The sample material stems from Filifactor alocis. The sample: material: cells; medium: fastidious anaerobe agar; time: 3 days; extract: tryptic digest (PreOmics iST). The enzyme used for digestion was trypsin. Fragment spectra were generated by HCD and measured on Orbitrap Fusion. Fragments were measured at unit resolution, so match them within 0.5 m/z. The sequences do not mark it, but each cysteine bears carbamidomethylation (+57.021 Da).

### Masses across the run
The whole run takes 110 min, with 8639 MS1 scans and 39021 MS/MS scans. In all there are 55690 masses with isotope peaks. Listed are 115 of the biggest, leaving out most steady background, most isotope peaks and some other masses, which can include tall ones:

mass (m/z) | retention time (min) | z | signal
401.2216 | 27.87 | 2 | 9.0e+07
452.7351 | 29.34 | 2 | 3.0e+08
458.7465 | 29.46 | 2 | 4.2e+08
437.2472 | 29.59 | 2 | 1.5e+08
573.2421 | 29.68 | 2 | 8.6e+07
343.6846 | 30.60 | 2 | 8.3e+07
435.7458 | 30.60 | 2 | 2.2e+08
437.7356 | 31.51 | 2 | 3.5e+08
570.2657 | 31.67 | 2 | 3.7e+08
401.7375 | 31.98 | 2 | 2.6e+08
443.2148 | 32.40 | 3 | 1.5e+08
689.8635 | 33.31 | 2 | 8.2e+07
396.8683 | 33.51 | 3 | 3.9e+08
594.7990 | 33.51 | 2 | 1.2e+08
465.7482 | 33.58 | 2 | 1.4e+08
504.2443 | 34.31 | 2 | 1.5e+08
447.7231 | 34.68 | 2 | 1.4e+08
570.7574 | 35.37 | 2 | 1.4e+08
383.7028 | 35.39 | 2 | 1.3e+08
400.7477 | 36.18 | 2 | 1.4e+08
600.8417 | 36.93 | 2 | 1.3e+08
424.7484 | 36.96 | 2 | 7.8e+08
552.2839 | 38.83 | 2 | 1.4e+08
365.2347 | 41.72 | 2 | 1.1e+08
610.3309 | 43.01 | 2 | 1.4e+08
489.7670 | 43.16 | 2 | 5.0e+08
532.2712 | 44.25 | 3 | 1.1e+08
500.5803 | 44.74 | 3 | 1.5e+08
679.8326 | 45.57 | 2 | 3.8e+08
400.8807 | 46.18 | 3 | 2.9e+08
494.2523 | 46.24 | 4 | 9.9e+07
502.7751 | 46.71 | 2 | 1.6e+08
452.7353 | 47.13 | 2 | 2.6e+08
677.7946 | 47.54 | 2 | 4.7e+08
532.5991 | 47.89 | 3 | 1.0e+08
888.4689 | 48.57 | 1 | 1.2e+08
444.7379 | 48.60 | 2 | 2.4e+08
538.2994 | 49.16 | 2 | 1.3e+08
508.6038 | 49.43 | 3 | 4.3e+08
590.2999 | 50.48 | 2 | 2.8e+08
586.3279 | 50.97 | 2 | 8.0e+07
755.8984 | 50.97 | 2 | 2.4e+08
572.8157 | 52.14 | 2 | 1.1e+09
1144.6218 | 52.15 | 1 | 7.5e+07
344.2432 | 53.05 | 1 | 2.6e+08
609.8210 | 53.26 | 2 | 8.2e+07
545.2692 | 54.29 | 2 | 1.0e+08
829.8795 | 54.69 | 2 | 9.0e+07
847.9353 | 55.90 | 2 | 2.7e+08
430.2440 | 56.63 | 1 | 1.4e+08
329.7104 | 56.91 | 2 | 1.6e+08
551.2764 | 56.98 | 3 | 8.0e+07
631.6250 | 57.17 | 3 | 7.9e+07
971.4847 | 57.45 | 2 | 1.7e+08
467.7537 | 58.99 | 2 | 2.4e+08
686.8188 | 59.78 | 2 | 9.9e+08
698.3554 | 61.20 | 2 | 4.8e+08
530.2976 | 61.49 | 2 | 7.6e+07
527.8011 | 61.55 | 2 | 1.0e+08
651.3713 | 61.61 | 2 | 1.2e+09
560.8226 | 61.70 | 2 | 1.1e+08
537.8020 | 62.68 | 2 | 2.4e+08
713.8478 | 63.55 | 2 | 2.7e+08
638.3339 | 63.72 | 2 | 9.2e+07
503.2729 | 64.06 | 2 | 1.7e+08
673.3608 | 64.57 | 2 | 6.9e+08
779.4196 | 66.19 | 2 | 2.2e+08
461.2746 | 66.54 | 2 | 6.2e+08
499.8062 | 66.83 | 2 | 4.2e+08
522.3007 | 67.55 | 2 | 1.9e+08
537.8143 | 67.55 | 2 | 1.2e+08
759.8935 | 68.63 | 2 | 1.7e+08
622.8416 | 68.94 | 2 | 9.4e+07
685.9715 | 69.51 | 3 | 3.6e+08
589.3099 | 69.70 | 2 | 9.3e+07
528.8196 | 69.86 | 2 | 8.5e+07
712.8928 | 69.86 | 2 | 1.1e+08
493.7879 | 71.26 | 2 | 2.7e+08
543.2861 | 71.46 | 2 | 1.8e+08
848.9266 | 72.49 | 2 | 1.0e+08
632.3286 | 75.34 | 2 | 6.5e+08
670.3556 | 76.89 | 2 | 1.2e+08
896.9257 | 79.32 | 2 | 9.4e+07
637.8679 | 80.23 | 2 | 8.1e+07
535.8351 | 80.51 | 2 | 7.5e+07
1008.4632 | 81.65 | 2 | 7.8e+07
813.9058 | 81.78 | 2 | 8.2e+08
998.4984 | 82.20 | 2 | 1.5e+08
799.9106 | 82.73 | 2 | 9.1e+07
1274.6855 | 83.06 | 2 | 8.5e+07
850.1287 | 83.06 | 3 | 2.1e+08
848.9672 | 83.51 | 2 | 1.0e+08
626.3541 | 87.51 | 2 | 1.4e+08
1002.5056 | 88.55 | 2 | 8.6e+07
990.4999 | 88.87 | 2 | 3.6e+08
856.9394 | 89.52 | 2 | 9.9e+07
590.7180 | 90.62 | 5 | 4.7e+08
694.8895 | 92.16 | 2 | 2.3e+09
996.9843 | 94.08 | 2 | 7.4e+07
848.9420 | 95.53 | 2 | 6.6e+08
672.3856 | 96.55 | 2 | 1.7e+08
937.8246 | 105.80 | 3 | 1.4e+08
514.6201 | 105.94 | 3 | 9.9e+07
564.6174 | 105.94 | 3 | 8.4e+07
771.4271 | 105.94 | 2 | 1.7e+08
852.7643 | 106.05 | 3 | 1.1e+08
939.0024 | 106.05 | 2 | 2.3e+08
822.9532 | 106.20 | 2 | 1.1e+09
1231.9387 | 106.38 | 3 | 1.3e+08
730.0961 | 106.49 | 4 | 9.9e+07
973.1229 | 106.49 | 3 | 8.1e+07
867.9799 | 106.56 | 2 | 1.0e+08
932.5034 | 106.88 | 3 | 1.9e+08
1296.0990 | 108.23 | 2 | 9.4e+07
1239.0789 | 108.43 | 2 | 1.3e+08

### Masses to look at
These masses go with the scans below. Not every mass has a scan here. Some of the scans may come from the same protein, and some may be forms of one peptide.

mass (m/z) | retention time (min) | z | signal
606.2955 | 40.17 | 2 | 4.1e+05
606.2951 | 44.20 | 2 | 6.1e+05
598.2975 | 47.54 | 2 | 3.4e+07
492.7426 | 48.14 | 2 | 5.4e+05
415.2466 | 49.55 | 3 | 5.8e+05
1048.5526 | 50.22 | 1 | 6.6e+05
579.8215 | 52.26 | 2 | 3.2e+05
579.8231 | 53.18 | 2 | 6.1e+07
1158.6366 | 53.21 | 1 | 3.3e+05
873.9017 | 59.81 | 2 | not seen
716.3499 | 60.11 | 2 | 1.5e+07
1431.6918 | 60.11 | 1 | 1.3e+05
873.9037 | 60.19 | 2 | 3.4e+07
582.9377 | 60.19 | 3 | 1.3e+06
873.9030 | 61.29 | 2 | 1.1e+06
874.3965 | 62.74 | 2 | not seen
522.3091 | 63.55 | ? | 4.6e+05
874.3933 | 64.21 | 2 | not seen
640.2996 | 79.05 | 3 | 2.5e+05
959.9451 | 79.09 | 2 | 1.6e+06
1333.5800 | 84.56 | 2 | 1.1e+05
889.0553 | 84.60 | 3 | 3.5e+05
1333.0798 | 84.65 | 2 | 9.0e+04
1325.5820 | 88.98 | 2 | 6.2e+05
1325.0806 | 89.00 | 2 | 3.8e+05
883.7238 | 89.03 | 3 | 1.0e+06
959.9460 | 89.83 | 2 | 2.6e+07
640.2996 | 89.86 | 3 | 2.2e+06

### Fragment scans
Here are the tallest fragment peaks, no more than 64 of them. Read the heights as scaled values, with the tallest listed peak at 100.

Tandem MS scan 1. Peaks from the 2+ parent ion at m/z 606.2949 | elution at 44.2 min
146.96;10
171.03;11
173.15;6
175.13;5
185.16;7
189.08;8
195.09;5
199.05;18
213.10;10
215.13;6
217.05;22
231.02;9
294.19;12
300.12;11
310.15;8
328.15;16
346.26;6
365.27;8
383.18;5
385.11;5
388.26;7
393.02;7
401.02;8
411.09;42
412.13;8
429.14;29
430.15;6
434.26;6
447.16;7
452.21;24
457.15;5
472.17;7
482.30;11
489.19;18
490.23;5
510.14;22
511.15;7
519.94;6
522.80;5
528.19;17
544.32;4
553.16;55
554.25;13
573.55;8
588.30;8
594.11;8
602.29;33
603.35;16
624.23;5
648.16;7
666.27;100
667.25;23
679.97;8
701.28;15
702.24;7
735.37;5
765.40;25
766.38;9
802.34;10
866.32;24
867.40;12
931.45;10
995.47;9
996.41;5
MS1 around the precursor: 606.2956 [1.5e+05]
ID: ESETVITSAM[Oxidation]K
Probability: 0.99
From: Basic membrane protein (HMPREF0389_01008, D6GQN3)
Fragment ions: 146.96 is y1 | 189.08 is a2 | 199.05 is b2-18 | 217.05 is b2 | 294.19 is y2 | 328.15 is b3-18 | 365.27 is y3 | 383.18 is y7^2 | 429.14 is b4-18 | 430.15 is b4-18 13C | 447.16 is b4 | 452.21 is y4 | 528.19 is b5-18 | 553.16 is y5 | 554.25 is y5 13C | 666.27 is y6 | 667.25 is y6 13C | 765.40 is y7 | 766.38 is y7 13C | 866.32 is y8 | 867.40 is y8 13C | 995.47 is y9 | 996.41 is y9 13C

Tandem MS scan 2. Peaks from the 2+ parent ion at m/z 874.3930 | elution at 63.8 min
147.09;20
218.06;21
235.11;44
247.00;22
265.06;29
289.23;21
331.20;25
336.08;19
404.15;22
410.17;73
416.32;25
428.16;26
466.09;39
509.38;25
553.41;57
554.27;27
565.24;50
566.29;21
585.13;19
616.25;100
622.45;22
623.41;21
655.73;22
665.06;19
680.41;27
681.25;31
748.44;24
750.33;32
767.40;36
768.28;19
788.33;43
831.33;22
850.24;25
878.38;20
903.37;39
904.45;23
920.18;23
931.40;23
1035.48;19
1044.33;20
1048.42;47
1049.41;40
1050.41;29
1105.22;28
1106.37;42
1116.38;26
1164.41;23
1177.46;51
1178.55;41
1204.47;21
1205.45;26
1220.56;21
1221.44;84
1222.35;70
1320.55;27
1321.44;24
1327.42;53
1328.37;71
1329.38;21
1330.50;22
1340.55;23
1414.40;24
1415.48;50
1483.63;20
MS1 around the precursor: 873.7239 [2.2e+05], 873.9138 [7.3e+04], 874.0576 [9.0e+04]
ID: YTYVGNFDATPDN[Deamidated]AAK
Probability: 0.98
From: Basic membrane protein (HMPREF0389_01008, D6GQN3)
Fragment ions: 147.09 is y1 | 218.06 is y2 | 247.00 is b2-18 | 265.06 is b2 | 289.23 is y3 | 404.15 is y4 | 410.17 is b3-18 | 428.16 is b3 | 616.25 is y6 | 680.41 is b6-18 | 681.25 is b6-17 | 788.33 is y8 | 903.37 is y9 | 904.45 is y9 13C | 1050.41 is y10 | 1164.41 is y11 | 1204.47 is y12-17 | 1221.44 is y12 | 1222.35 is y12 13C | 1320.55 is y13 | 1321.44 is y13 13C | 1483.63 is y14

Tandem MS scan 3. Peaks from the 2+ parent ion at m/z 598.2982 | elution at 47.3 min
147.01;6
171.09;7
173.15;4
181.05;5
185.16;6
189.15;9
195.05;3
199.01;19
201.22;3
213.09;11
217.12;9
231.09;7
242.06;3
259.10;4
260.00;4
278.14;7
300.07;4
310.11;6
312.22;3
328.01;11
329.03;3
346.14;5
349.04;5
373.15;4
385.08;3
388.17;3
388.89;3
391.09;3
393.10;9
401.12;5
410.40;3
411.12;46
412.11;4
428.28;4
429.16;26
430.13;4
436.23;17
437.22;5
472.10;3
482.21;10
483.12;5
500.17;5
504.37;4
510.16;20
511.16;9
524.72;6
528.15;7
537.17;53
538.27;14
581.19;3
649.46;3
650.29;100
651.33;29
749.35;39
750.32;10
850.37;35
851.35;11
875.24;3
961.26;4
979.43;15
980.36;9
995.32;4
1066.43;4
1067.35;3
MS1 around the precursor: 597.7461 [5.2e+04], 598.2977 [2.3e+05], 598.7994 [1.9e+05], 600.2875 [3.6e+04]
Against scan 1, the neutral mass is about 15.99 Da lighter. Recurring here: scan 1's b2 and y1. Shifted by that mass: scan 1's y2 to 278.14, y3 to 349.04, y4 to 436.23, y5 to 537.17, y6 to 650.29.
ID: ESETVITSAMK
Probability: 0.99
From: Basic membrane protein (HMPREF0389_01008, D6GQN3)
Fragment ions: 147.01 is y1 | 189.15 is a2 | 199.01 is b2-18 | 217.12 is b2 | 278.14 is y2 | 328.01 is b3-18 | 346.14 is b3 | 349.04 is y3 | 429.16 is b4-18 | 436.23 is y4 | 437.22 is y4 13C | 528.15 is b5-18 | 537.17 is y5 | 538.27 is y5 13C | 650.29 is y6 | 651.33 is y6 13C | 749.35 is y7 | 750.32 is y7 13C | 850.37 is y8 | 851.35 is y8 13C | 979.43 is y9 | 980.36 is y9 13C | 1066.43 is y10 | 1067.35 is y10 13C

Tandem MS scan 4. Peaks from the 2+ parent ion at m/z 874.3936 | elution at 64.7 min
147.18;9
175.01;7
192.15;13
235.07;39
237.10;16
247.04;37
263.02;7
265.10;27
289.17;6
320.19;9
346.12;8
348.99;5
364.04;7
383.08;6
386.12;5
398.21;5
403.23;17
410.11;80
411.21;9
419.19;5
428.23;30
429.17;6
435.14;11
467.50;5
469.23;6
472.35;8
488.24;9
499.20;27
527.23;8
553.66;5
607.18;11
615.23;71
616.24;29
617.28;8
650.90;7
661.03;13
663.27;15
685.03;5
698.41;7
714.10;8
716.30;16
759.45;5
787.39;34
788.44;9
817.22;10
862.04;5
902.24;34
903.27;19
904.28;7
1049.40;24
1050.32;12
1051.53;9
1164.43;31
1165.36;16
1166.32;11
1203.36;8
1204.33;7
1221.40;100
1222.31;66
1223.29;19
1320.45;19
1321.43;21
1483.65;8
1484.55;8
The same precursor as scan 2. A modification may sit on another residue here, which would move the fragments between the two sites. Shared peaks include that scan's b2, b3, y1, y3, y11, y12, y13 and y14.
ID: YTYVGN[Deamidated]FDATPDNAAK
Probability: 0.95
From: Basic membrane protein (HMPREF0389_01008, D6GQN3)
Fragment ions: 147.18 is y1 | 237.10 is a2 | 247.04 is b2-18 | 265.10 is b2 | 289.17 is y3 | 386.12 is y4-17 | 403.23 is y4 | 410.11 is b3-18 | 411.21 is b3-18 13C | 428.23 is b3 | 429.17 is b3 13C | 499.20 is a4 | 527.23 is b4 | 615.23 is y6 | 616.24 is y6 13C | 661.03 is y13^2 | 698.41 is y7-18 | 716.30 is y7 | 787.39 is y8 | 788.44 is y8 13C | 902.24 is y9 | 903.27 is y9 13C | 1049.40 is y10 | 1050.32 is y10 13C | 1164.43 is y11 | 1165.36 is y11 13C | 1203.36 is y12-18 | 1204.33 is y12-18 13C | 1221.40 is y12 | 1222.31 is y12 13C | 1320.45 is y13 | 1483.65 is y14 | 1484.55 is y14 13C

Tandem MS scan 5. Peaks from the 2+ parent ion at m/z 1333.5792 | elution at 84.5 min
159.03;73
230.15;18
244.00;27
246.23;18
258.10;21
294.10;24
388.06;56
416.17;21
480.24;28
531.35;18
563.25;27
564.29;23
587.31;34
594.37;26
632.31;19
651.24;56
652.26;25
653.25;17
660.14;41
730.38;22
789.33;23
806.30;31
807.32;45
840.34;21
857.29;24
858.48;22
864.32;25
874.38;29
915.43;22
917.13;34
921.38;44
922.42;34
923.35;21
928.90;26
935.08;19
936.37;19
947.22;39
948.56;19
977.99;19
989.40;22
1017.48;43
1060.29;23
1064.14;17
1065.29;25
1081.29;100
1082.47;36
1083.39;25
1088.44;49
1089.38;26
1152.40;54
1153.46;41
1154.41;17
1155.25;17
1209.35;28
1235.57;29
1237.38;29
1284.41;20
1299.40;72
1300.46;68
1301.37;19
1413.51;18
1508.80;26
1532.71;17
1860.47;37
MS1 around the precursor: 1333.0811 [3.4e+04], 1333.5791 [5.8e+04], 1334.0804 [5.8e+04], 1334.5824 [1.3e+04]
ID: ASAWFNEGTECIFACGGGVGNSVM[Oxidation]K at M+1
Probability: 0.99
From: Basic membrane protein (HMPREF0389_01008, D6GQN3)
Fragment ions: 230.15 is b3 | 294.10 is y2 | 416.17 is b4 | 480.24 is y4 | 563.25 is b5 | 594.37 is y5 | 651.24 is y6 | 652.26 is y6 13C | 660.14 is b6-17 | 789.33 is y8-18 or b7-17 | 806.30 is b7 | 807.32 is y8 | 864.32 is y9 | 921.38 is y10 | 936.37 is a9 | 947.22 is b9-17 | 1081.29 is y11 | 1082.47 is y11 13C | 1152.40 is y12 | 1153.46 is y12 13C | 1299.40 is y13 | 1300.46 is y13 13C

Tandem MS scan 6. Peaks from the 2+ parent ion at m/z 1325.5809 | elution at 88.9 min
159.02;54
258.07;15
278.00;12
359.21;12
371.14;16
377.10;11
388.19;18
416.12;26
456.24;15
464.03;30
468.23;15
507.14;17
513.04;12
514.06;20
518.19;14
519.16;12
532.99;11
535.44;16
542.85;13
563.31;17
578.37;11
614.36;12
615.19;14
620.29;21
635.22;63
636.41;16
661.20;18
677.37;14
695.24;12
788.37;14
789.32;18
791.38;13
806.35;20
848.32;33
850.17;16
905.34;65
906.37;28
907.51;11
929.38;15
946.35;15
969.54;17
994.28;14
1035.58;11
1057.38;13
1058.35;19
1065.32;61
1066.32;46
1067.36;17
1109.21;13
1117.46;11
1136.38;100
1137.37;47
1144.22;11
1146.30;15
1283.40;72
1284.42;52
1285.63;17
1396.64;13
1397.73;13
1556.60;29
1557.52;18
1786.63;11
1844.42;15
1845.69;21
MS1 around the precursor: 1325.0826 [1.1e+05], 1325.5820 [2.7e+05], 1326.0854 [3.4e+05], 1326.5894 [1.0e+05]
ID: ASAWFNEGTECIFACGGGVGNSVMK at M+1
Probability: 0.99
From: Basic membrane protein (HMPREF0389_01008, D6GQN3)
Fragment ions: 278.00 is y2 | 377.10 is y3 | 388.19 is a4 | 416.12 is b4 | 464.03 is y4 | 578.37 is y5 | 635.22 is y6 | 636.41 is y6 13C | 788.37 is b7-18 | 789.32 is b7-17 | 791.38 is y8 | 806.35 is b7 | 848.32 is y9 | 905.34 is y10 | 906.37 is y10 13C | 946.35 is b9-18 | 1065.32 is y11 | 1066.32 is y11 13C | 1117.46 is y21^2 | 1136.38 is y12 | 1137.37 is y12 13C | 1283.40 is y13 | 1284.42 is y13 13C | 1396.64 is y14 | 1397.73 is y14 13C | 1556.60 is y15 | 1557.52 is y15 13C | 1786.63 is y17

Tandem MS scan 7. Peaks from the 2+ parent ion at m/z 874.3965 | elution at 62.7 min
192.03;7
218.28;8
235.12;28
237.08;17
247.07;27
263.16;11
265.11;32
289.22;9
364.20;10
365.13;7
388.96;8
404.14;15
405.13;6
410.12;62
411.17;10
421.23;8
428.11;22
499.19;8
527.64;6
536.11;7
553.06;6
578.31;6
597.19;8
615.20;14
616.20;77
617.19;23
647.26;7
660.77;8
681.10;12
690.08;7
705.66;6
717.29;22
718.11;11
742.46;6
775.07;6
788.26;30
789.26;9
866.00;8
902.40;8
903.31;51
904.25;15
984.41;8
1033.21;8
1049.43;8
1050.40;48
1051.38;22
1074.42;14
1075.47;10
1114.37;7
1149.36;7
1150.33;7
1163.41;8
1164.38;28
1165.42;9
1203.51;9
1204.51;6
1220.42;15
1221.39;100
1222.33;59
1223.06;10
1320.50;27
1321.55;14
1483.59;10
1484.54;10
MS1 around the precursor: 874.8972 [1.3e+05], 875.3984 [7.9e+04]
Same precursor as scan 4, but 2 min earlier. A modification may sit on another residue here, which would move the fragments between the two sites. The peaks in common include scan 4's b2, b3, y3, y11, y12, y13, y13^2 and y14.
ID: YTYVGNFDATPDN[Deamidated]AAK
Probability: 0.98
From: Basic membrane protein (HMPREF0389_01008, D6GQN3)
Fragment ions: 237.08 is a2 | 247.07 is b2-18 | 265.11 is b2 | 289.22 is y3 | 404.14 is y4 | 410.12 is b3-18 | 411.17 is b3-18 13C | 428.11 is b3 | 499.19 is a4 | 616.20 is y6 | 617.19 is y6 13C | 660.77 is y13^2 | 681.10 is b6-17 | 717.29 is y7 | 718.11 is y7 13C | 742.46 is y14^2 | 788.26 is y8 | 789.26 is y8 13C | 903.31 is y9 | 904.25 is y9 13C | 1050.40 is y10 | 1051.38 is y10 13C | 1114.37 is b10-18 | 1164.38 is y11 | 1165.42 is y11 13C | 1203.51 is y12-18 | 1221.39 is y12 | 1222.33 is y12 13C | 1320.50 is y13 | 1321.55 is y13 13C | 1483.59 is y14 | 1484.54 is y14 13C

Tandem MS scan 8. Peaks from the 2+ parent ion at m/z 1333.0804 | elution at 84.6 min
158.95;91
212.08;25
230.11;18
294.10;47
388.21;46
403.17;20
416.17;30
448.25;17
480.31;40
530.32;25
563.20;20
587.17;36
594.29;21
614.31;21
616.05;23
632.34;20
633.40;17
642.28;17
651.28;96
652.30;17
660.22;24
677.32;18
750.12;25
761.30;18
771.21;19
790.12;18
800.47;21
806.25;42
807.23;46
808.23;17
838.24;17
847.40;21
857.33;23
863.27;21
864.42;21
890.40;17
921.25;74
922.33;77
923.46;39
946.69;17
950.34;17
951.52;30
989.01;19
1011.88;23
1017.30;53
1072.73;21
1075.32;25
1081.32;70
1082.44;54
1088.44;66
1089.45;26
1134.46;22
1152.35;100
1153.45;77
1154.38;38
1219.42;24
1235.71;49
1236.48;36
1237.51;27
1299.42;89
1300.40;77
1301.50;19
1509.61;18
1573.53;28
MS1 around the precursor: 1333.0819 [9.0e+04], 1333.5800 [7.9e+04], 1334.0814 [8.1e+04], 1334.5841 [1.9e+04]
ID: ASAWFNEGTECIFACGGGVGNSVM[Oxidation]K
Probability: 0.99
From: Basic membrane protein (HMPREF0389_01008, D6GQN3)
Fragment ions: 212.08 is b3-18 | 230.11 is b3 | 294.10 is y2 | 416.17 is b4 | 480.31 is y4 | 563.20 is b5 | 594.29 is y5 | 651.28 is y6 | 652.30 is y6 13C | 660.22 is b6-17 | 677.32 is b6 | 750.12 is y7 | 790.12 is y8-17 | 806.25 is b7 | 807.23 is y8 | 808.23 is y8 13C | 847.40 is y9-17 | 863.27 is b8 | 921.25 is y10 | 1075.32 is b10-18 | 1081.32 is y11 | 1082.44 is y11 13C | 1134.46 is y12-18 | 1152.35 is y12 | 1153.45 is y12 13C | 1299.42 is y13 | 1300.40 is y13 13C

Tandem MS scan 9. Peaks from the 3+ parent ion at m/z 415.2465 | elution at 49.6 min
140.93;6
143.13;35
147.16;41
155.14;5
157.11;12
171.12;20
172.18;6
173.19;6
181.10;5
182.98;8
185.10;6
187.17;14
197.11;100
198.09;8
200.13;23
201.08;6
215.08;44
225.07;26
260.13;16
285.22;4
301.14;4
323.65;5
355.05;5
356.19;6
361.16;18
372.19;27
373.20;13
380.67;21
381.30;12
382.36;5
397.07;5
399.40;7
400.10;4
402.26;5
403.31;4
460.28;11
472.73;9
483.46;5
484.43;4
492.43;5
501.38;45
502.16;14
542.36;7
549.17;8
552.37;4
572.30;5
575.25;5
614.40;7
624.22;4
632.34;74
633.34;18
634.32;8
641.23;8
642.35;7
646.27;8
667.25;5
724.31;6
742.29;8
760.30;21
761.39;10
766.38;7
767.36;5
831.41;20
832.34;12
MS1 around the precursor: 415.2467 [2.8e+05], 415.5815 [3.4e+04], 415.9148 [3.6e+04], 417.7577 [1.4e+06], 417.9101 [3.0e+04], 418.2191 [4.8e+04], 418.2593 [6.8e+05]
ID: ELGLAKGDVTLK
Probability: 0.99
From: Basic membrane protein (HMPREF0389_01008, D6GQN3)
Fragment ions: 147.16 is y1 | 181.10 is y3^2 | 215.08 is a2 | 225.07 is b2-18 | 260.13 is y2 | 361.16 is y3 | 380.67 is y7^2 | 460.28 is y4 | 472.73 is y9^2 | 501.38 is y10^2 | 575.25 is y5 | 632.34 is y6 | 633.34 is y6 13C | 760.30 is y7 | 761.39 is y7 13C | 766.38 is b8-18 | 831.41 is y8 | 832.34 is y8 13C

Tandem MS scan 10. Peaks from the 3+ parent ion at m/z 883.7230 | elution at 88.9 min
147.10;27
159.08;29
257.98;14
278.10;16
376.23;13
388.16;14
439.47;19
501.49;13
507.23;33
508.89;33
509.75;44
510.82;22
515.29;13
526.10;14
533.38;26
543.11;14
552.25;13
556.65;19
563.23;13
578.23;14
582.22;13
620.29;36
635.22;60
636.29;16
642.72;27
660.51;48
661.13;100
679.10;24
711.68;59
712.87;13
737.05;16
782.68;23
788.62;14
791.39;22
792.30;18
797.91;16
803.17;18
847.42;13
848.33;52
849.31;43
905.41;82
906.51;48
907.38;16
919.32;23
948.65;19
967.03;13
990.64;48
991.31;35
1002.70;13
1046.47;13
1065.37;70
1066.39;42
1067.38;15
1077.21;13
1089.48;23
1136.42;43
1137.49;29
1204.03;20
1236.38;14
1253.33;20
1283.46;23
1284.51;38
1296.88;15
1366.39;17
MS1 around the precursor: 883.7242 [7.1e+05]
Relative to scan 8, the neutral mass is about 16.00 Da lighter. The peaks in common include that scan's b5. Shifted by that mass: that scan's y2 to 278.10, y5 to 578.23, y6 to 635.22, y8 to 791.39, y10 to 905.41.
ID: ASAWFNEGTECIFACGGGVGNSVMK
Probability: 0.99
From: Basic membrane protein (HMPREF0389_01008, D6GQN3)
Fragment ions: 147.10 is y1 | 278.10 is y2 | 388.16 is a4 | 533.38 is y11^2 | 563.23 is b5 | 578.23 is y5 | 635.22 is y6 | 636.29 is y6 13C | 642.72 is y13^2 | 791.39 is y8 | 848.33 is y9 | 905.41 is y10 | 906.51 is y10 13C | 1065.37 is y11 | 1066.39 is y11 13C | 1136.42 is y12 | 1137.49 is y12 13C | 1236.38 is b11-17 | 1253.33 is b11 | 1283.46 is y13 | 1366.39 is b12

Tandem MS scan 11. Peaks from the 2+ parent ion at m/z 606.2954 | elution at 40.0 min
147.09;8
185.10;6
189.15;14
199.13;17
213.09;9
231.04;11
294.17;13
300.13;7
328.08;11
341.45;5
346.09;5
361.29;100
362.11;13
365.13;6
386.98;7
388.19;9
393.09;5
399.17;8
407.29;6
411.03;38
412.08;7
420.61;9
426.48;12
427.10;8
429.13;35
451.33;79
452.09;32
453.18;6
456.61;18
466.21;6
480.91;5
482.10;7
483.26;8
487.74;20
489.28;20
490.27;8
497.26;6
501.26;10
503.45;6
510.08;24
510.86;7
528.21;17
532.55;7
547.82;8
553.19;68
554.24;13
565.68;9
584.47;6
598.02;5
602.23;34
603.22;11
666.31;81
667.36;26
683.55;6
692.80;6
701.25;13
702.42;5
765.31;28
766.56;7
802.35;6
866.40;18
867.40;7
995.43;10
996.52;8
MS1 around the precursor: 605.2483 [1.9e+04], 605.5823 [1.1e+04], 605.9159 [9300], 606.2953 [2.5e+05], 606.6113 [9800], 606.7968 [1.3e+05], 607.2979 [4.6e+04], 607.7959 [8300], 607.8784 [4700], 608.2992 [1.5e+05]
Same precursor as scan 1, but 4 min earlier. Recurring here: that scan's y1, y2, y3, y5, y6, y7, y8 and y9.
ID: ESETVITSAM[Oxidation]K
Probability: 0.99
From: Basic membrane protein (HMPREF0389_01008, D6GQN3)
Fragment ions: 147.09 is y1 | 189.15 is a2 | 199.13 is b2-18 | 294.17 is y2 | 328.08 is b3-18 | 346.09 is b3 | 365.13 is y3 | 429.13 is b4-18 | 489.28 is y9-18^2 | 528.21 is b5-18 | 553.19 is y5 | 554.24 is y5 13C | 666.31 is y6 | 667.36 is y6 13C | 765.31 is y7 | 866.40 is y8 | 867.40 is y8 13C | 995.43 is y9 | 996.52 is y9 13C

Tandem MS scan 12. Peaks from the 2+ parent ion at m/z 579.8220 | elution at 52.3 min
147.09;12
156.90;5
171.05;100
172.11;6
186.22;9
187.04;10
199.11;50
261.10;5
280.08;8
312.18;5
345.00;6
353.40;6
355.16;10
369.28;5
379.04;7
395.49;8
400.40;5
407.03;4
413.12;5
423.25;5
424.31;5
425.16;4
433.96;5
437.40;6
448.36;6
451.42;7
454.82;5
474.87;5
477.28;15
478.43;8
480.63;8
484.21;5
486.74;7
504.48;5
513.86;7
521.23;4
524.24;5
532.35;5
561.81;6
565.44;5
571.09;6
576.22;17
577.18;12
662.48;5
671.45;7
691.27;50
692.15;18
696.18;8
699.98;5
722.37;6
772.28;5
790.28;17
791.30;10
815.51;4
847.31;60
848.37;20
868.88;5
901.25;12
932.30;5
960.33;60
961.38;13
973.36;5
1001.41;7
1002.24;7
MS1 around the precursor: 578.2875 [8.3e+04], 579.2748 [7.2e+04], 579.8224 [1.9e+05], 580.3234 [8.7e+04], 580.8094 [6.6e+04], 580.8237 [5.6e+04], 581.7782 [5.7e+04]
ID: VVIGVDVDQSK
Probability: 0.99
From: Basic membrane protein (HMPREF0389_01008, D6GQN3)
Fragment ions: 147.09 is y1 | 171.05 is a2 | 199.11 is b2 | 312.18 is b3 | 369.28 is b4 | 477.28 is y4 | 576.22 is y5 | 691.27 is y6 | 692.15 is y6 13C | 772.28 is y7-18 | 790.28 is y7 | 791.30 is y7 13C | 847.31 is y8 | 848.37 is y8 13C | 960.33 is y9 | 961.38 is y9 13C

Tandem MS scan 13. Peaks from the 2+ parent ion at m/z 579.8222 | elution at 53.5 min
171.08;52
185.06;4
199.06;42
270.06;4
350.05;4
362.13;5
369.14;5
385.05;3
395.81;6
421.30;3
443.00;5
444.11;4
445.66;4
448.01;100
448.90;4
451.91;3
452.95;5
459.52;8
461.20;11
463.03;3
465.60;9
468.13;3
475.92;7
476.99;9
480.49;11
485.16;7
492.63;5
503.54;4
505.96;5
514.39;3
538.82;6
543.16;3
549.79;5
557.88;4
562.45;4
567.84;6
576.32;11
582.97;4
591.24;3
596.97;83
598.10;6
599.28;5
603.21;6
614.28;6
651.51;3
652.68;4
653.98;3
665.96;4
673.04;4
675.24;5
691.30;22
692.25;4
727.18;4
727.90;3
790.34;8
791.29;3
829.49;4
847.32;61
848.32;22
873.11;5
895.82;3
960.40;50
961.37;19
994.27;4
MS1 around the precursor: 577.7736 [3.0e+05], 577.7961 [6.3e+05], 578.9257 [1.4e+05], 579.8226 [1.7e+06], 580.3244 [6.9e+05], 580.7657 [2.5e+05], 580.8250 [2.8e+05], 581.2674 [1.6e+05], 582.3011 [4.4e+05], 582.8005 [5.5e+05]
Same precursor as scan 12. Recurring here: scan 12's b2, b4, y4, y5, y6, y7, y8 and y9.
ID: VVIGVDVDQSK
Probability: 0.99
From: Basic membrane protein (HMPREF0389_01008, D6GQN3)
Fragment ions: 171.08 is a2 | 199.06 is b2 | 362.13 is y3 | 369.14 is b4 | 476.99 is y4 | 480.49 is y9^2 | 576.32 is y5 | 691.30 is y6 | 692.25 is y6 13C | 790.34 is y7 | 791.29 is y7 13C | 847.32 is y8 | 848.32 is y8 13C | 960.40 is y9 | 961.37 is y9 13C

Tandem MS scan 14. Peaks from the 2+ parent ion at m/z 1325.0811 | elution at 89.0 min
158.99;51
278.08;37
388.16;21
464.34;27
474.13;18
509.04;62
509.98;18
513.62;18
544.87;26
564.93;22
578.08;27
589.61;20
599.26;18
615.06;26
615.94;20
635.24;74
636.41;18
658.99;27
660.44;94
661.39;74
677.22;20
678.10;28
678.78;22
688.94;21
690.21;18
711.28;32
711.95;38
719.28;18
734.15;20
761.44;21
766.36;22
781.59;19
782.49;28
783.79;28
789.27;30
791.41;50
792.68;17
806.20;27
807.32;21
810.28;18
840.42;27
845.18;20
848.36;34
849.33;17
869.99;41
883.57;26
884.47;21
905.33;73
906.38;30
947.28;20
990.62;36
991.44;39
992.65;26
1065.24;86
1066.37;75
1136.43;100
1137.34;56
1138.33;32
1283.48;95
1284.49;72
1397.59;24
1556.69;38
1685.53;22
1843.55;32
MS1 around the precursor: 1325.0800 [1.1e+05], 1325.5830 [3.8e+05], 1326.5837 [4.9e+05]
Same neutral mass as scan 10, in a different charge state and at about the same time. Shared peaks include that scan's y2, y5, y6, y8, y9, y10, y12 and y13.
ID: ASAWFNEGTECIFACGGGVGNSVMK
Probability: 0.99
From: Basic membrane protein (HMPREF0389_01008, D6GQN3)
Fragment ions: 278.08 is y2 | 388.16 is a4 | 464.34 is y4 | 578.08 is y5 | 635.24 is y6 | 636.41 is y6 13C | 677.22 is b6 | 789.27 is b7-17 | 791.41 is y8 | 806.20 is b7 | 845.18 is b8-18 | 848.36 is y9 | 849.33 is y9 13C | 905.33 is y10 | 906.38 is y10 13C | 947.28 is b9-17 | 1136.43 is y12 | 1137.34 is y12 13C | 1283.48 is y13 | 1284.49 is y13 13C | 1556.69 is y15 | 1685.53 is y16 | 1843.55 is y18

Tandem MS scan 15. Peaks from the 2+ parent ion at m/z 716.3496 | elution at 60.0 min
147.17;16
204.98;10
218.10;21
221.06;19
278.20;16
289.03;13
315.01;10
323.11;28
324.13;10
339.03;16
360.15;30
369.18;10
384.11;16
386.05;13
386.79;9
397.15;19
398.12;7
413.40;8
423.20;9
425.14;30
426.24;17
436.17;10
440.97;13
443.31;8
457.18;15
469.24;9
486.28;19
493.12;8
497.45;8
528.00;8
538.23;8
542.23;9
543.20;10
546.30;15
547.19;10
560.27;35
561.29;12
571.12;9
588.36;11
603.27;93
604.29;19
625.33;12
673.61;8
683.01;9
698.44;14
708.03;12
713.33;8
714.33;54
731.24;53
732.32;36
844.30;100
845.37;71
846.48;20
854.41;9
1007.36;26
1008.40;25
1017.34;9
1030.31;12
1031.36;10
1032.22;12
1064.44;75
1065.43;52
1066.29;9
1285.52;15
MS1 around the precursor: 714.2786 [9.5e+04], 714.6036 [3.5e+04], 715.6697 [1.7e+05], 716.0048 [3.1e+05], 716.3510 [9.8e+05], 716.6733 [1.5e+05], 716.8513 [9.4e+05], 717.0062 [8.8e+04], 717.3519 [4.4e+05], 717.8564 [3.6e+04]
ID: FGYGYIQGADAAAK
Probability: 0.99
From: Basic membrane protein (HMPREF0389_01008, D6GQN3)
Fragment ions: 147.17 is y1 | 204.98 is b2 | 218.10 is y2 | 289.03 is y3 | 360.15 is y4 | 397.15 is a4 | 425.14 is b4 | 457.18 is y5-18 | 546.30 is y6 | 560.27 is a5 | 603.27 is y7 | 604.29 is y7 13C | 713.33 is y8-18 | 731.24 is y8 | 844.30 is y9 | 1007.36 is y10 | 1064.44 is y11 | 1065.43 is y11 13C | 1285.52 is b13

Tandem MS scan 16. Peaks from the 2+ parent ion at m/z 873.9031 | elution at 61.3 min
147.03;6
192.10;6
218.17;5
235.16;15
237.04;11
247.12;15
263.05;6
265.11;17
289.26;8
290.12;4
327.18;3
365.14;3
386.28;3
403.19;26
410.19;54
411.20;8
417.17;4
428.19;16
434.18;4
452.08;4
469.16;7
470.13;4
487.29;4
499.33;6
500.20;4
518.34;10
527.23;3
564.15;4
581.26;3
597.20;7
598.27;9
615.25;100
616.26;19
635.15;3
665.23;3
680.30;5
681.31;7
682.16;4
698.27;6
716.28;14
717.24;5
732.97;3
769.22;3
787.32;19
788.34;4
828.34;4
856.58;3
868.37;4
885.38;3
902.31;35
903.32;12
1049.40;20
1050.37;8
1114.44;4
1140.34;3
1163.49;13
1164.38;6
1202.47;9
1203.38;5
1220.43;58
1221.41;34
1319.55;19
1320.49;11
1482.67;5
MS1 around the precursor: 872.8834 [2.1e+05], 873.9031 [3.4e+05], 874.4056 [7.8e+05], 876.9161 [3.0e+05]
Against scan 2, the neutral mass is about 0.98 Da lighter. Recurring here: scan 2's b2, b3, y1, y2 and y3.
ID: YTYVGNFDATPDNAAK
Probability: 0.99
From: Basic membrane protein (HMPREF0389_01008, D6GQN3)
Fragment ions: 147.03 is y1 | 218.17 is y2 | 237.04 is a2 | 247.12 is b2-18 | 265.11 is b2 | 289.26 is y3 | 403.19 is y4 | 410.19 is b3-18 | 411.20 is b3-18 13C | 428.19 is b3 | 499.33 is a4 | 518.34 is y5 | 527.23 is b4 | 597.20 is y6-18 | 598.27 is y6-17 | 615.25 is y6 | 616.26 is y6 13C | 680.30 is b6-18 | 681.31 is b6-17 | 682.16 is b6-17 13C | 716.28 is y7 | 717.24 is y7 13C | 787.32 is y8 | 788.34 is y8 13C | 828.34 is b7-17 | 885.38 is y9-17 | 902.31 is y9 | 903.32 is y9 13C | 1049.40 is y10 | 1050.37 is y10 13C | 1114.44 is b10-18 | 1163.49 is y11 | 1164.38 is y11 13C | 1202.47 is y12-18 | 1220.43 is y12 | 1221.41 is y12 13C | 1319.55 is y13 | 1320.49 is y13 13C | 1482.67 is y14

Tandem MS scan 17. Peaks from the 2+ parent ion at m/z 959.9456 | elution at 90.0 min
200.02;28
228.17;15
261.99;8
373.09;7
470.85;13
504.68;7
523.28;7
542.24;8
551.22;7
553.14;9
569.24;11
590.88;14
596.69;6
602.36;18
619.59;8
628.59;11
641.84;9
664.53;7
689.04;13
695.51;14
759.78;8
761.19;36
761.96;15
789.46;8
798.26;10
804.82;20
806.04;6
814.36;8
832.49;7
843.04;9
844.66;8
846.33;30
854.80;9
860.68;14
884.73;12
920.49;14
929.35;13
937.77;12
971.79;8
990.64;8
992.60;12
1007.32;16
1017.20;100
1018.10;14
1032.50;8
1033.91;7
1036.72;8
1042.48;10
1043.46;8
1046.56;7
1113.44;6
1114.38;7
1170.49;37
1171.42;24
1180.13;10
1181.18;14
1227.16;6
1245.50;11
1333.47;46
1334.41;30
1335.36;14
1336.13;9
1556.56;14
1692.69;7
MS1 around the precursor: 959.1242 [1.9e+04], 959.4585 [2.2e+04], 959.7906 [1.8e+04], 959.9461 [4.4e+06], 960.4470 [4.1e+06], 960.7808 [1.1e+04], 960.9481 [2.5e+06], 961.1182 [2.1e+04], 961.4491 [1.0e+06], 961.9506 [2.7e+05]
ID: NLGDSVYGAIDNFYQDK
Probability: 0.99
From: Basic membrane protein (HMPREF0389_01008, D6GQN3)
Fragment ions: 200.02 is a2 | 228.17 is b2 | 261.99 is y2 | 373.09 is y3-17 | 553.14 is y4 | 569.24 is b6-17 | 814.36 is y6 | 846.33 is y15^2 | 929.35 is y7 | 990.64 is b10 | 1042.48 is y8 | 1043.46 is y8 13C | 1113.44 is y9 | 1170.49 is y10 | 1171.42 is y10 13C | 1333.47 is y11 | 1334.41 is y11 13C

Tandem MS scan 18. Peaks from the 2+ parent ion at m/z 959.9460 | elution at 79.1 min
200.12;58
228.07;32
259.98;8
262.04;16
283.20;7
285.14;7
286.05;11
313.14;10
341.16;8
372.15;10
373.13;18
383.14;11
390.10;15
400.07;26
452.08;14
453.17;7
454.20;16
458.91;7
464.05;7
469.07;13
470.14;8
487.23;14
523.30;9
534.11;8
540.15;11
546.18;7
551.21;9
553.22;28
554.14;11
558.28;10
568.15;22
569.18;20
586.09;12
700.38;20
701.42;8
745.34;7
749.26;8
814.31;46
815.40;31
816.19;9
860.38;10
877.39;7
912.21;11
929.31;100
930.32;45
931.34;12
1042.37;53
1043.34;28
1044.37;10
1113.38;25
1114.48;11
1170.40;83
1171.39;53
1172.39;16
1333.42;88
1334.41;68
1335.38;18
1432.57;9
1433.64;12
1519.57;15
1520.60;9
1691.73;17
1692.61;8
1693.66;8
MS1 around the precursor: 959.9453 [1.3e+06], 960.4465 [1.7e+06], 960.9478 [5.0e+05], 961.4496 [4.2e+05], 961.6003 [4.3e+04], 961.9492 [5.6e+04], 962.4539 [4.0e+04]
The same precursor as scan 17, but 11 min earlier. Shared peaks include that scan's y2, y4, y6, y7, y8, y9, y10 and y11.
ID: NLGDSVYGAIDNFYQDK
Probability: 0.99
From: Basic membrane protein (HMPREF0389_01008, D6GQN3)
Fragment ions: 200.12 is a2 | 228.07 is b2 | 262.04 is y2 | 285.14 is b3 | 372.15 is a4 or y3-18 | 373.13 is y3-17 | 383.14 is b4-17 | 390.10 is y3 | 400.07 is b4 | 469.07 is b5-18 | 487.23 is b5 | 553.22 is y4 | 554.14 is y4 13C | 558.28 is a6 | 568.15 is b6-18 | 586.09 is b6 or y10^2 | 700.38 is y5 | 701.42 is y5 13C | 749.26 is b7 | 814.31 is y6 | 815.40 is y6 13C | 860.38 is b9-17 | 877.39 is b9 | 912.21 is y7-17 | 929.31 is y7 | 930.32 is y7 13C | 1042.37 is y8 | 1043.34 is y8 13C | 1113.38 is y9 | 1114.48 is y9 13C | 1170.40 is y10 | 1171.39 is y10 13C | 1333.42 is y11 | 1334.41 is y11 13C | 1432.57 is y12 | 1519.57 is y13 | 1520.60 is y13 13C | 1691.73 is y15 | 1692.61 is y15 13C

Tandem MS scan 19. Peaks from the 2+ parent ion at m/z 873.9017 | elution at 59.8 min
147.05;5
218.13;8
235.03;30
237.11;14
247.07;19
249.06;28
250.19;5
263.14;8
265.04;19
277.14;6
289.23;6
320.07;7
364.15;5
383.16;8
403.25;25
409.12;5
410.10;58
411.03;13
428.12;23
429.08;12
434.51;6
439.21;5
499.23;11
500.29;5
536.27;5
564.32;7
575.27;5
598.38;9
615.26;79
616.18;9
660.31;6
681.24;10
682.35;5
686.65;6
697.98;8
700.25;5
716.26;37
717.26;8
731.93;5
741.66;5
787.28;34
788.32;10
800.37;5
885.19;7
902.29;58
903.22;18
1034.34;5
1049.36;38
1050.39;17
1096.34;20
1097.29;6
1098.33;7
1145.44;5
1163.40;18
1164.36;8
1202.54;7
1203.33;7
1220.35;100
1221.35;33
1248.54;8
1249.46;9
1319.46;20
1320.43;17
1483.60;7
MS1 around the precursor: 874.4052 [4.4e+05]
Same precursor as scan 16. The peaks in common include that scan's y6, y7, y8, y9, y10, y11, y12 and y13.
ID: YTYVGNFDATPDNAAK
Probability: 0.99
From: Basic membrane protein (HMPREF0389_01008, D6GQN3)
Fragment ions: 147.05 is y1 | 218.13 is y2 | 237.11 is a2 | 247.07 is b2-18 | 265.04 is b2 | 289.23 is y3 | 403.25 is y4 | 410.10 is b3-18 | 411.03 is b3-18 13C | 428.12 is b3 | 499.23 is a4 | 615.26 is y6 | 616.18 is y6 13C | 660.31 is y13^2 | 681.24 is b6-17 | 682.35 is b6-17 13C | 716.26 is y7 | 717.26 is y7 13C | 741.66 is y14^2 | 787.28 is y8 | 788.32 is y8 13C | 885.19 is y9-17 | 902.29 is y9 | 903.22 is y9 13C | 1049.36 is y10 | 1050.39 is y10 13C | 1145.44 is y11-18 | 1163.40 is y11 | 1164.36 is y11 13C | 1202.54 is y12-18 | 1220.35 is y12 | 1221.35 is y12 13C | 1319.46 is y13 | 1320.43 is y13 13C

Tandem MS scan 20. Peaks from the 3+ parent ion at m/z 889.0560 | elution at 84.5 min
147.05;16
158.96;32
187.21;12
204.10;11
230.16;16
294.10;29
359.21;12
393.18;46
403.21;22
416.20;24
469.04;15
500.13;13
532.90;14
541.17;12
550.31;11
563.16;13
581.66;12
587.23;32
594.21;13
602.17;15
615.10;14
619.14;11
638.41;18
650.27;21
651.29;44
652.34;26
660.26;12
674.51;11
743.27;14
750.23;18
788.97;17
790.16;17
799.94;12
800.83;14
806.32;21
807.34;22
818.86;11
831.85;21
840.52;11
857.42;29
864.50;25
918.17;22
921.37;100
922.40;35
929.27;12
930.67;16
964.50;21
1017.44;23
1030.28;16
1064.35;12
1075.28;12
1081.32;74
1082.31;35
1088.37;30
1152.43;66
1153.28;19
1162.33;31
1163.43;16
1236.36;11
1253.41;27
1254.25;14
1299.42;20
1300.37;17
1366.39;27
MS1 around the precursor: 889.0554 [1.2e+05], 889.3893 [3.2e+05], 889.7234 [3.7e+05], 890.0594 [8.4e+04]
The same neutral mass as scan 8, at another charge and at about the same time. Recurring here: scan 8's y5, y6, y7, y8, y10, y11, y12 and y13.
ID: ASAWFNEGTECIFACGGGVGNSVM[Oxidation]K
Probability: 0.99
From: Basic membrane protein (HMPREF0389_01008, D6GQN3)
Fragment ions: 147.05 is y1 | 230.16 is b3 | 294.10 is y2 | 393.18 is y3 | 416.20 is b4 | 541.17 is y11^2 | 563.16 is b5 | 594.21 is y5 | 650.27 is y13^2 | 651.29 is y6 | 660.26 is b6-17 | 750.23 is y7 | 806.32 is b7 | 807.34 is y8 | 921.37 is y10 | 922.40 is y10 13C | 930.67 is y18^2 | 964.50 is b9 | 1064.35 is y11-17 | 1081.32 is y11 | 1082.31 is y11 13C | 1152.43 is y12 | 1153.28 is y12 13C | 1236.36 is b11-17 | 1253.41 is b11 | 1299.42 is y13 | 1300.37 is y13 13C | 1366.39 is b12

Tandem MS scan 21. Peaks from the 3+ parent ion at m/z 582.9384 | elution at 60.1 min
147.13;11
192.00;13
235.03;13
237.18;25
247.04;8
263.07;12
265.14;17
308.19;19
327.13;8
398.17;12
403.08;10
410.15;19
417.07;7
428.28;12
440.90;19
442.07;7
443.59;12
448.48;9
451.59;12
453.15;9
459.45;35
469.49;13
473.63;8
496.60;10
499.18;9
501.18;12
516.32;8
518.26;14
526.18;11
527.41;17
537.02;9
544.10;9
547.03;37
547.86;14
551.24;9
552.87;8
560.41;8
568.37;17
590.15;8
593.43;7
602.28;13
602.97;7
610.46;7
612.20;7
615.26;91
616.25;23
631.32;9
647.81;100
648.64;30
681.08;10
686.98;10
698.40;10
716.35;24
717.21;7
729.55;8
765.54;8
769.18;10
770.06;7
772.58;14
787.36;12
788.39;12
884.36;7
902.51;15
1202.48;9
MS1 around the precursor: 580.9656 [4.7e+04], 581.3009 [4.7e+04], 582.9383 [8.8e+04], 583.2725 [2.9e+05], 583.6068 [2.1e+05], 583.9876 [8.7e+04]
Same neutral mass as scan 16, in a different charge state. Shared peaks include scan 16's b4, y1, y4, y5, y6, y7, y8 and y9.
ID: YTYVGNFDATPDNAAK
Probability: 0.99
From: Basic membrane protein (HMPREF0389_01008, D6GQN3)
Fragment ions: 147.13 is y1 | 237.18 is a2 | 247.04 is b2-18 | 265.14 is b2 | 308.19 is y6^2 | 403.08 is y4 | 410.15 is b3-18 | 428.28 is b3 | 451.59 is y9^2 | 501.18 is y5-17 | 516.32 is b9^2 or y10-18^2 | 518.26 is y5 | 527.41 is b4 | 615.26 is y6 | 616.25 is y6 13C | 698.40 is b6 or y7-18 | 716.35 is y7 | 717.21 is y7 13C | 765.54 is b14^2 | 787.36 is y8 | 884.36 is y9-18 | 902.51 is y9

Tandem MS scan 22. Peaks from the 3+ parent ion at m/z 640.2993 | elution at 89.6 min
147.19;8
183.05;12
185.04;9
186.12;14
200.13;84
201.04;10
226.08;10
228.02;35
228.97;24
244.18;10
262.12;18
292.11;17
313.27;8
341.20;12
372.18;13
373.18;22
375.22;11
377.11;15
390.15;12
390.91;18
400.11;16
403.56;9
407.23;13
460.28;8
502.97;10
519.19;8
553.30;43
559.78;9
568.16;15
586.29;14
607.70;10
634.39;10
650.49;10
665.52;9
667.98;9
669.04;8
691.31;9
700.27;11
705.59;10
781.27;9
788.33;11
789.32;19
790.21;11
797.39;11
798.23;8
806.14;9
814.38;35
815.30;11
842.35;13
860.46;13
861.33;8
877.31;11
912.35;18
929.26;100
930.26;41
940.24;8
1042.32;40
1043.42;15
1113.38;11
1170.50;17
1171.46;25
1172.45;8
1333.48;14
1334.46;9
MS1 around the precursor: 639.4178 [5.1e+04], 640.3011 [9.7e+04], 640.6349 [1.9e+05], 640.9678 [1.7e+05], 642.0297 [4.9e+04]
Same neutral mass as scan 17, at another charge and at about the same time. Recurring here: scan 17's b2, y2, y6, y7, y8, y9, y10 and y11.
ID: NLGDSVYGAIDNFYQDK
Probability: 0.99
From: Basic membrane protein (HMPREF0389_01008, D6GQN3)
Fragment ions: 147.19 is y1 | 200.13 is a2 | 228.02 is b2 | 244.18 is b5^2 or y2-18 | 262.12 is y2 | 372.18 is y3-18 or a4 | 373.18 is y3-17 | 390.15 is y3 | 400.11 is b4 | 403.56 is b8^2 | 553.30 is y4 or b11^2 | 568.16 is b6-18 | 586.29 is b6 | 634.39 is prec-18^3 | 700.27 is y5 | 788.33 is b8-18 | 797.39 is y6-17 | 806.14 is b8 | 814.38 is y6 | 815.30 is y6 13C | 877.31 is b9 | 912.35 is y7-17 | 929.26 is y7 | 930.26 is y7 13C | 1042.32 is y8 | 1043.42 is y8 13C | 1113.38 is y9 | 1170.50 is y10 | 1333.48 is y11 | 1334.46 is y11 13C

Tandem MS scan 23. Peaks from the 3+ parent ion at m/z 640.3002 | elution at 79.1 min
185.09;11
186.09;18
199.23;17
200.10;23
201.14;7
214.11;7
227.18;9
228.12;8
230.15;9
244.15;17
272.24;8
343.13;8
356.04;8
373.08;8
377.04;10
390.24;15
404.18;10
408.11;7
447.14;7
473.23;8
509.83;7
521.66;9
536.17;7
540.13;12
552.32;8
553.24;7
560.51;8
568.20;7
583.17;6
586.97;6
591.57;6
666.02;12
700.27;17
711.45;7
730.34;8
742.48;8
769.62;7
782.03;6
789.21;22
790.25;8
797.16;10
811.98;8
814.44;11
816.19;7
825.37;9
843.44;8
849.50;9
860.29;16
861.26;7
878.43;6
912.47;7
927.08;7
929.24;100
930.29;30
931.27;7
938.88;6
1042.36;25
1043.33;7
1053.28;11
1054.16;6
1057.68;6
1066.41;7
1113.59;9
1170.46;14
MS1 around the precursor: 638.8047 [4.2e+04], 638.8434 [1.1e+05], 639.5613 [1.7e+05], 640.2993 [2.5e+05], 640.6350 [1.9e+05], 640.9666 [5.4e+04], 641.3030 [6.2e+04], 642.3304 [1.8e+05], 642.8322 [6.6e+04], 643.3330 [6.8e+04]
The same neutral mass as scan 18, at another charge and at about the same time. The peaks in common include scan 18's y3, y5, y6, y7, y8, y9 and y10.
ID: NLGDSVYGAIDNFYQDK
Probability: 0.99
From: Basic membrane protein (HMPREF0389_01008, D6GQN3)
Fragment ions: 200.10 is a2 | 244.15 is y2-18 or b5^2 | 373.08 is y3-17 | 390.24 is y3 | 404.18 is b8^2 | 521.66 is y8^2 | 536.17 is y4-17 | 568.20 is b6-18 | 700.27 is y5 | 814.44 is y6 | 929.24 is y7 | 930.29 is y7 13C | 1042.36 is y8 | 1043.33 is y8 13C | 1113.59 is y9 | 1170.46 is y10

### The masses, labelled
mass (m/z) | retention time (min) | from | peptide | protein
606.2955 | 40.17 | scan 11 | ESETVITSAM[Oxidation]K | Basic membrane protein (D6GQN3)
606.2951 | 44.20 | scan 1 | ESETVITSAM[Oxidation]K | Basic membrane protein (D6GQN3)
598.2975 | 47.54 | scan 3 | ESETVITSAMK | Basic membrane protein (D6GQN3)
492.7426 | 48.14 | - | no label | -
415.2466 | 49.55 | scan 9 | ELGLAKGDVTLK | Basic membrane protein (D6GQN3)
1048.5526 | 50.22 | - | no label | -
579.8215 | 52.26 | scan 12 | VVIGVDVDQSK | Basic membrane protein (D6GQN3)
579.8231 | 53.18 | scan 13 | VVIGVDVDQSK | Basic membrane protein (D6GQN3)
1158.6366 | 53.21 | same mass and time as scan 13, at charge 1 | VVIGVDVDQSK | Basic membrane protein (D6GQN3)
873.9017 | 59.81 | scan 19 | YTYVGNFDATPDNAAK | Basic membrane protein (D6GQN3)
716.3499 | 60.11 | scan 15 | FGYGYIQGADAAAK | Basic membrane protein (D6GQN3)
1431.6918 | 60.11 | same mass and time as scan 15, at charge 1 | FGYGYIQGADAAAK | Basic membrane protein (D6GQN3)
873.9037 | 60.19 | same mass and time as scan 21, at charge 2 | YTYVGNFDATPDNAAK | Basic membrane protein (D6GQN3)
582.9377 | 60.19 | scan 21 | YTYVGNFDATPDNAAK | Basic membrane protein (D6GQN3)
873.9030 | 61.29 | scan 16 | YTYVGNFDATPDNAAK | Basic membrane protein (D6GQN3)
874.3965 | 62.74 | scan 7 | YTYVGNFDATPDN[Deamidated]AAK | Basic membrane protein (D6GQN3)
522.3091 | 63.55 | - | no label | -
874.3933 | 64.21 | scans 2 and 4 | YTYVGNFDATPDN[Deamidated]AAK | Basic membrane protein (D6GQN3)
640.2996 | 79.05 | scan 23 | NLGDSVYGAIDNFYQDK | Basic membrane protein (D6GQN3)
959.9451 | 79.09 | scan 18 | NLGDSVYGAIDNFYQDK | Basic membrane protein (D6GQN3)
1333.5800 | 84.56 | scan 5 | ASAWFNEGTECIFACGGGVGNSVM[Oxidation]K at M+1 | Basic membrane protein (D6GQN3)
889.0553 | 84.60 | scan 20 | ASAWFNEGTECIFACGGGVGNSVM[Oxidation]K | Basic membrane protein (D6GQN3)
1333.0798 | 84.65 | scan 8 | ASAWFNEGTECIFACGGGVGNSVM[Oxidation]K | Basic membrane protein (D6GQN3)
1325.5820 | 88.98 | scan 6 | ASAWFNEGTECIFACGGGVGNSVMK at M+1 | Basic membrane protein (D6GQN3)
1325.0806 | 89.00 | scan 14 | ASAWFNEGTECIFACGGGVGNSVMK | Basic membrane protein (D6GQN3)
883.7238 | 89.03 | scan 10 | ASAWFNEGTECIFACGGGVGNSVMK | Basic membrane protein (D6GQN3)
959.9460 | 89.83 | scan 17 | NLGDSVYGAIDNFYQDK | Basic membrane protein (D6GQN3)
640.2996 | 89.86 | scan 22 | NLGDSVYGAIDNFYQDK | Basic membrane protein (D6GQN3)

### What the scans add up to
- Scans 1, 2, 3, 4, 5, 6, 7, 8, 9, 10, 11, 12, 13, 14, 15, 16, 17, 18, 19, 20, 21, 22 and 23: 7 peptides of Basic membrane protein (HMPREF0389_01008, D6GQN3). These scans cover residues 188-254 and 262-300 of its 370 residues.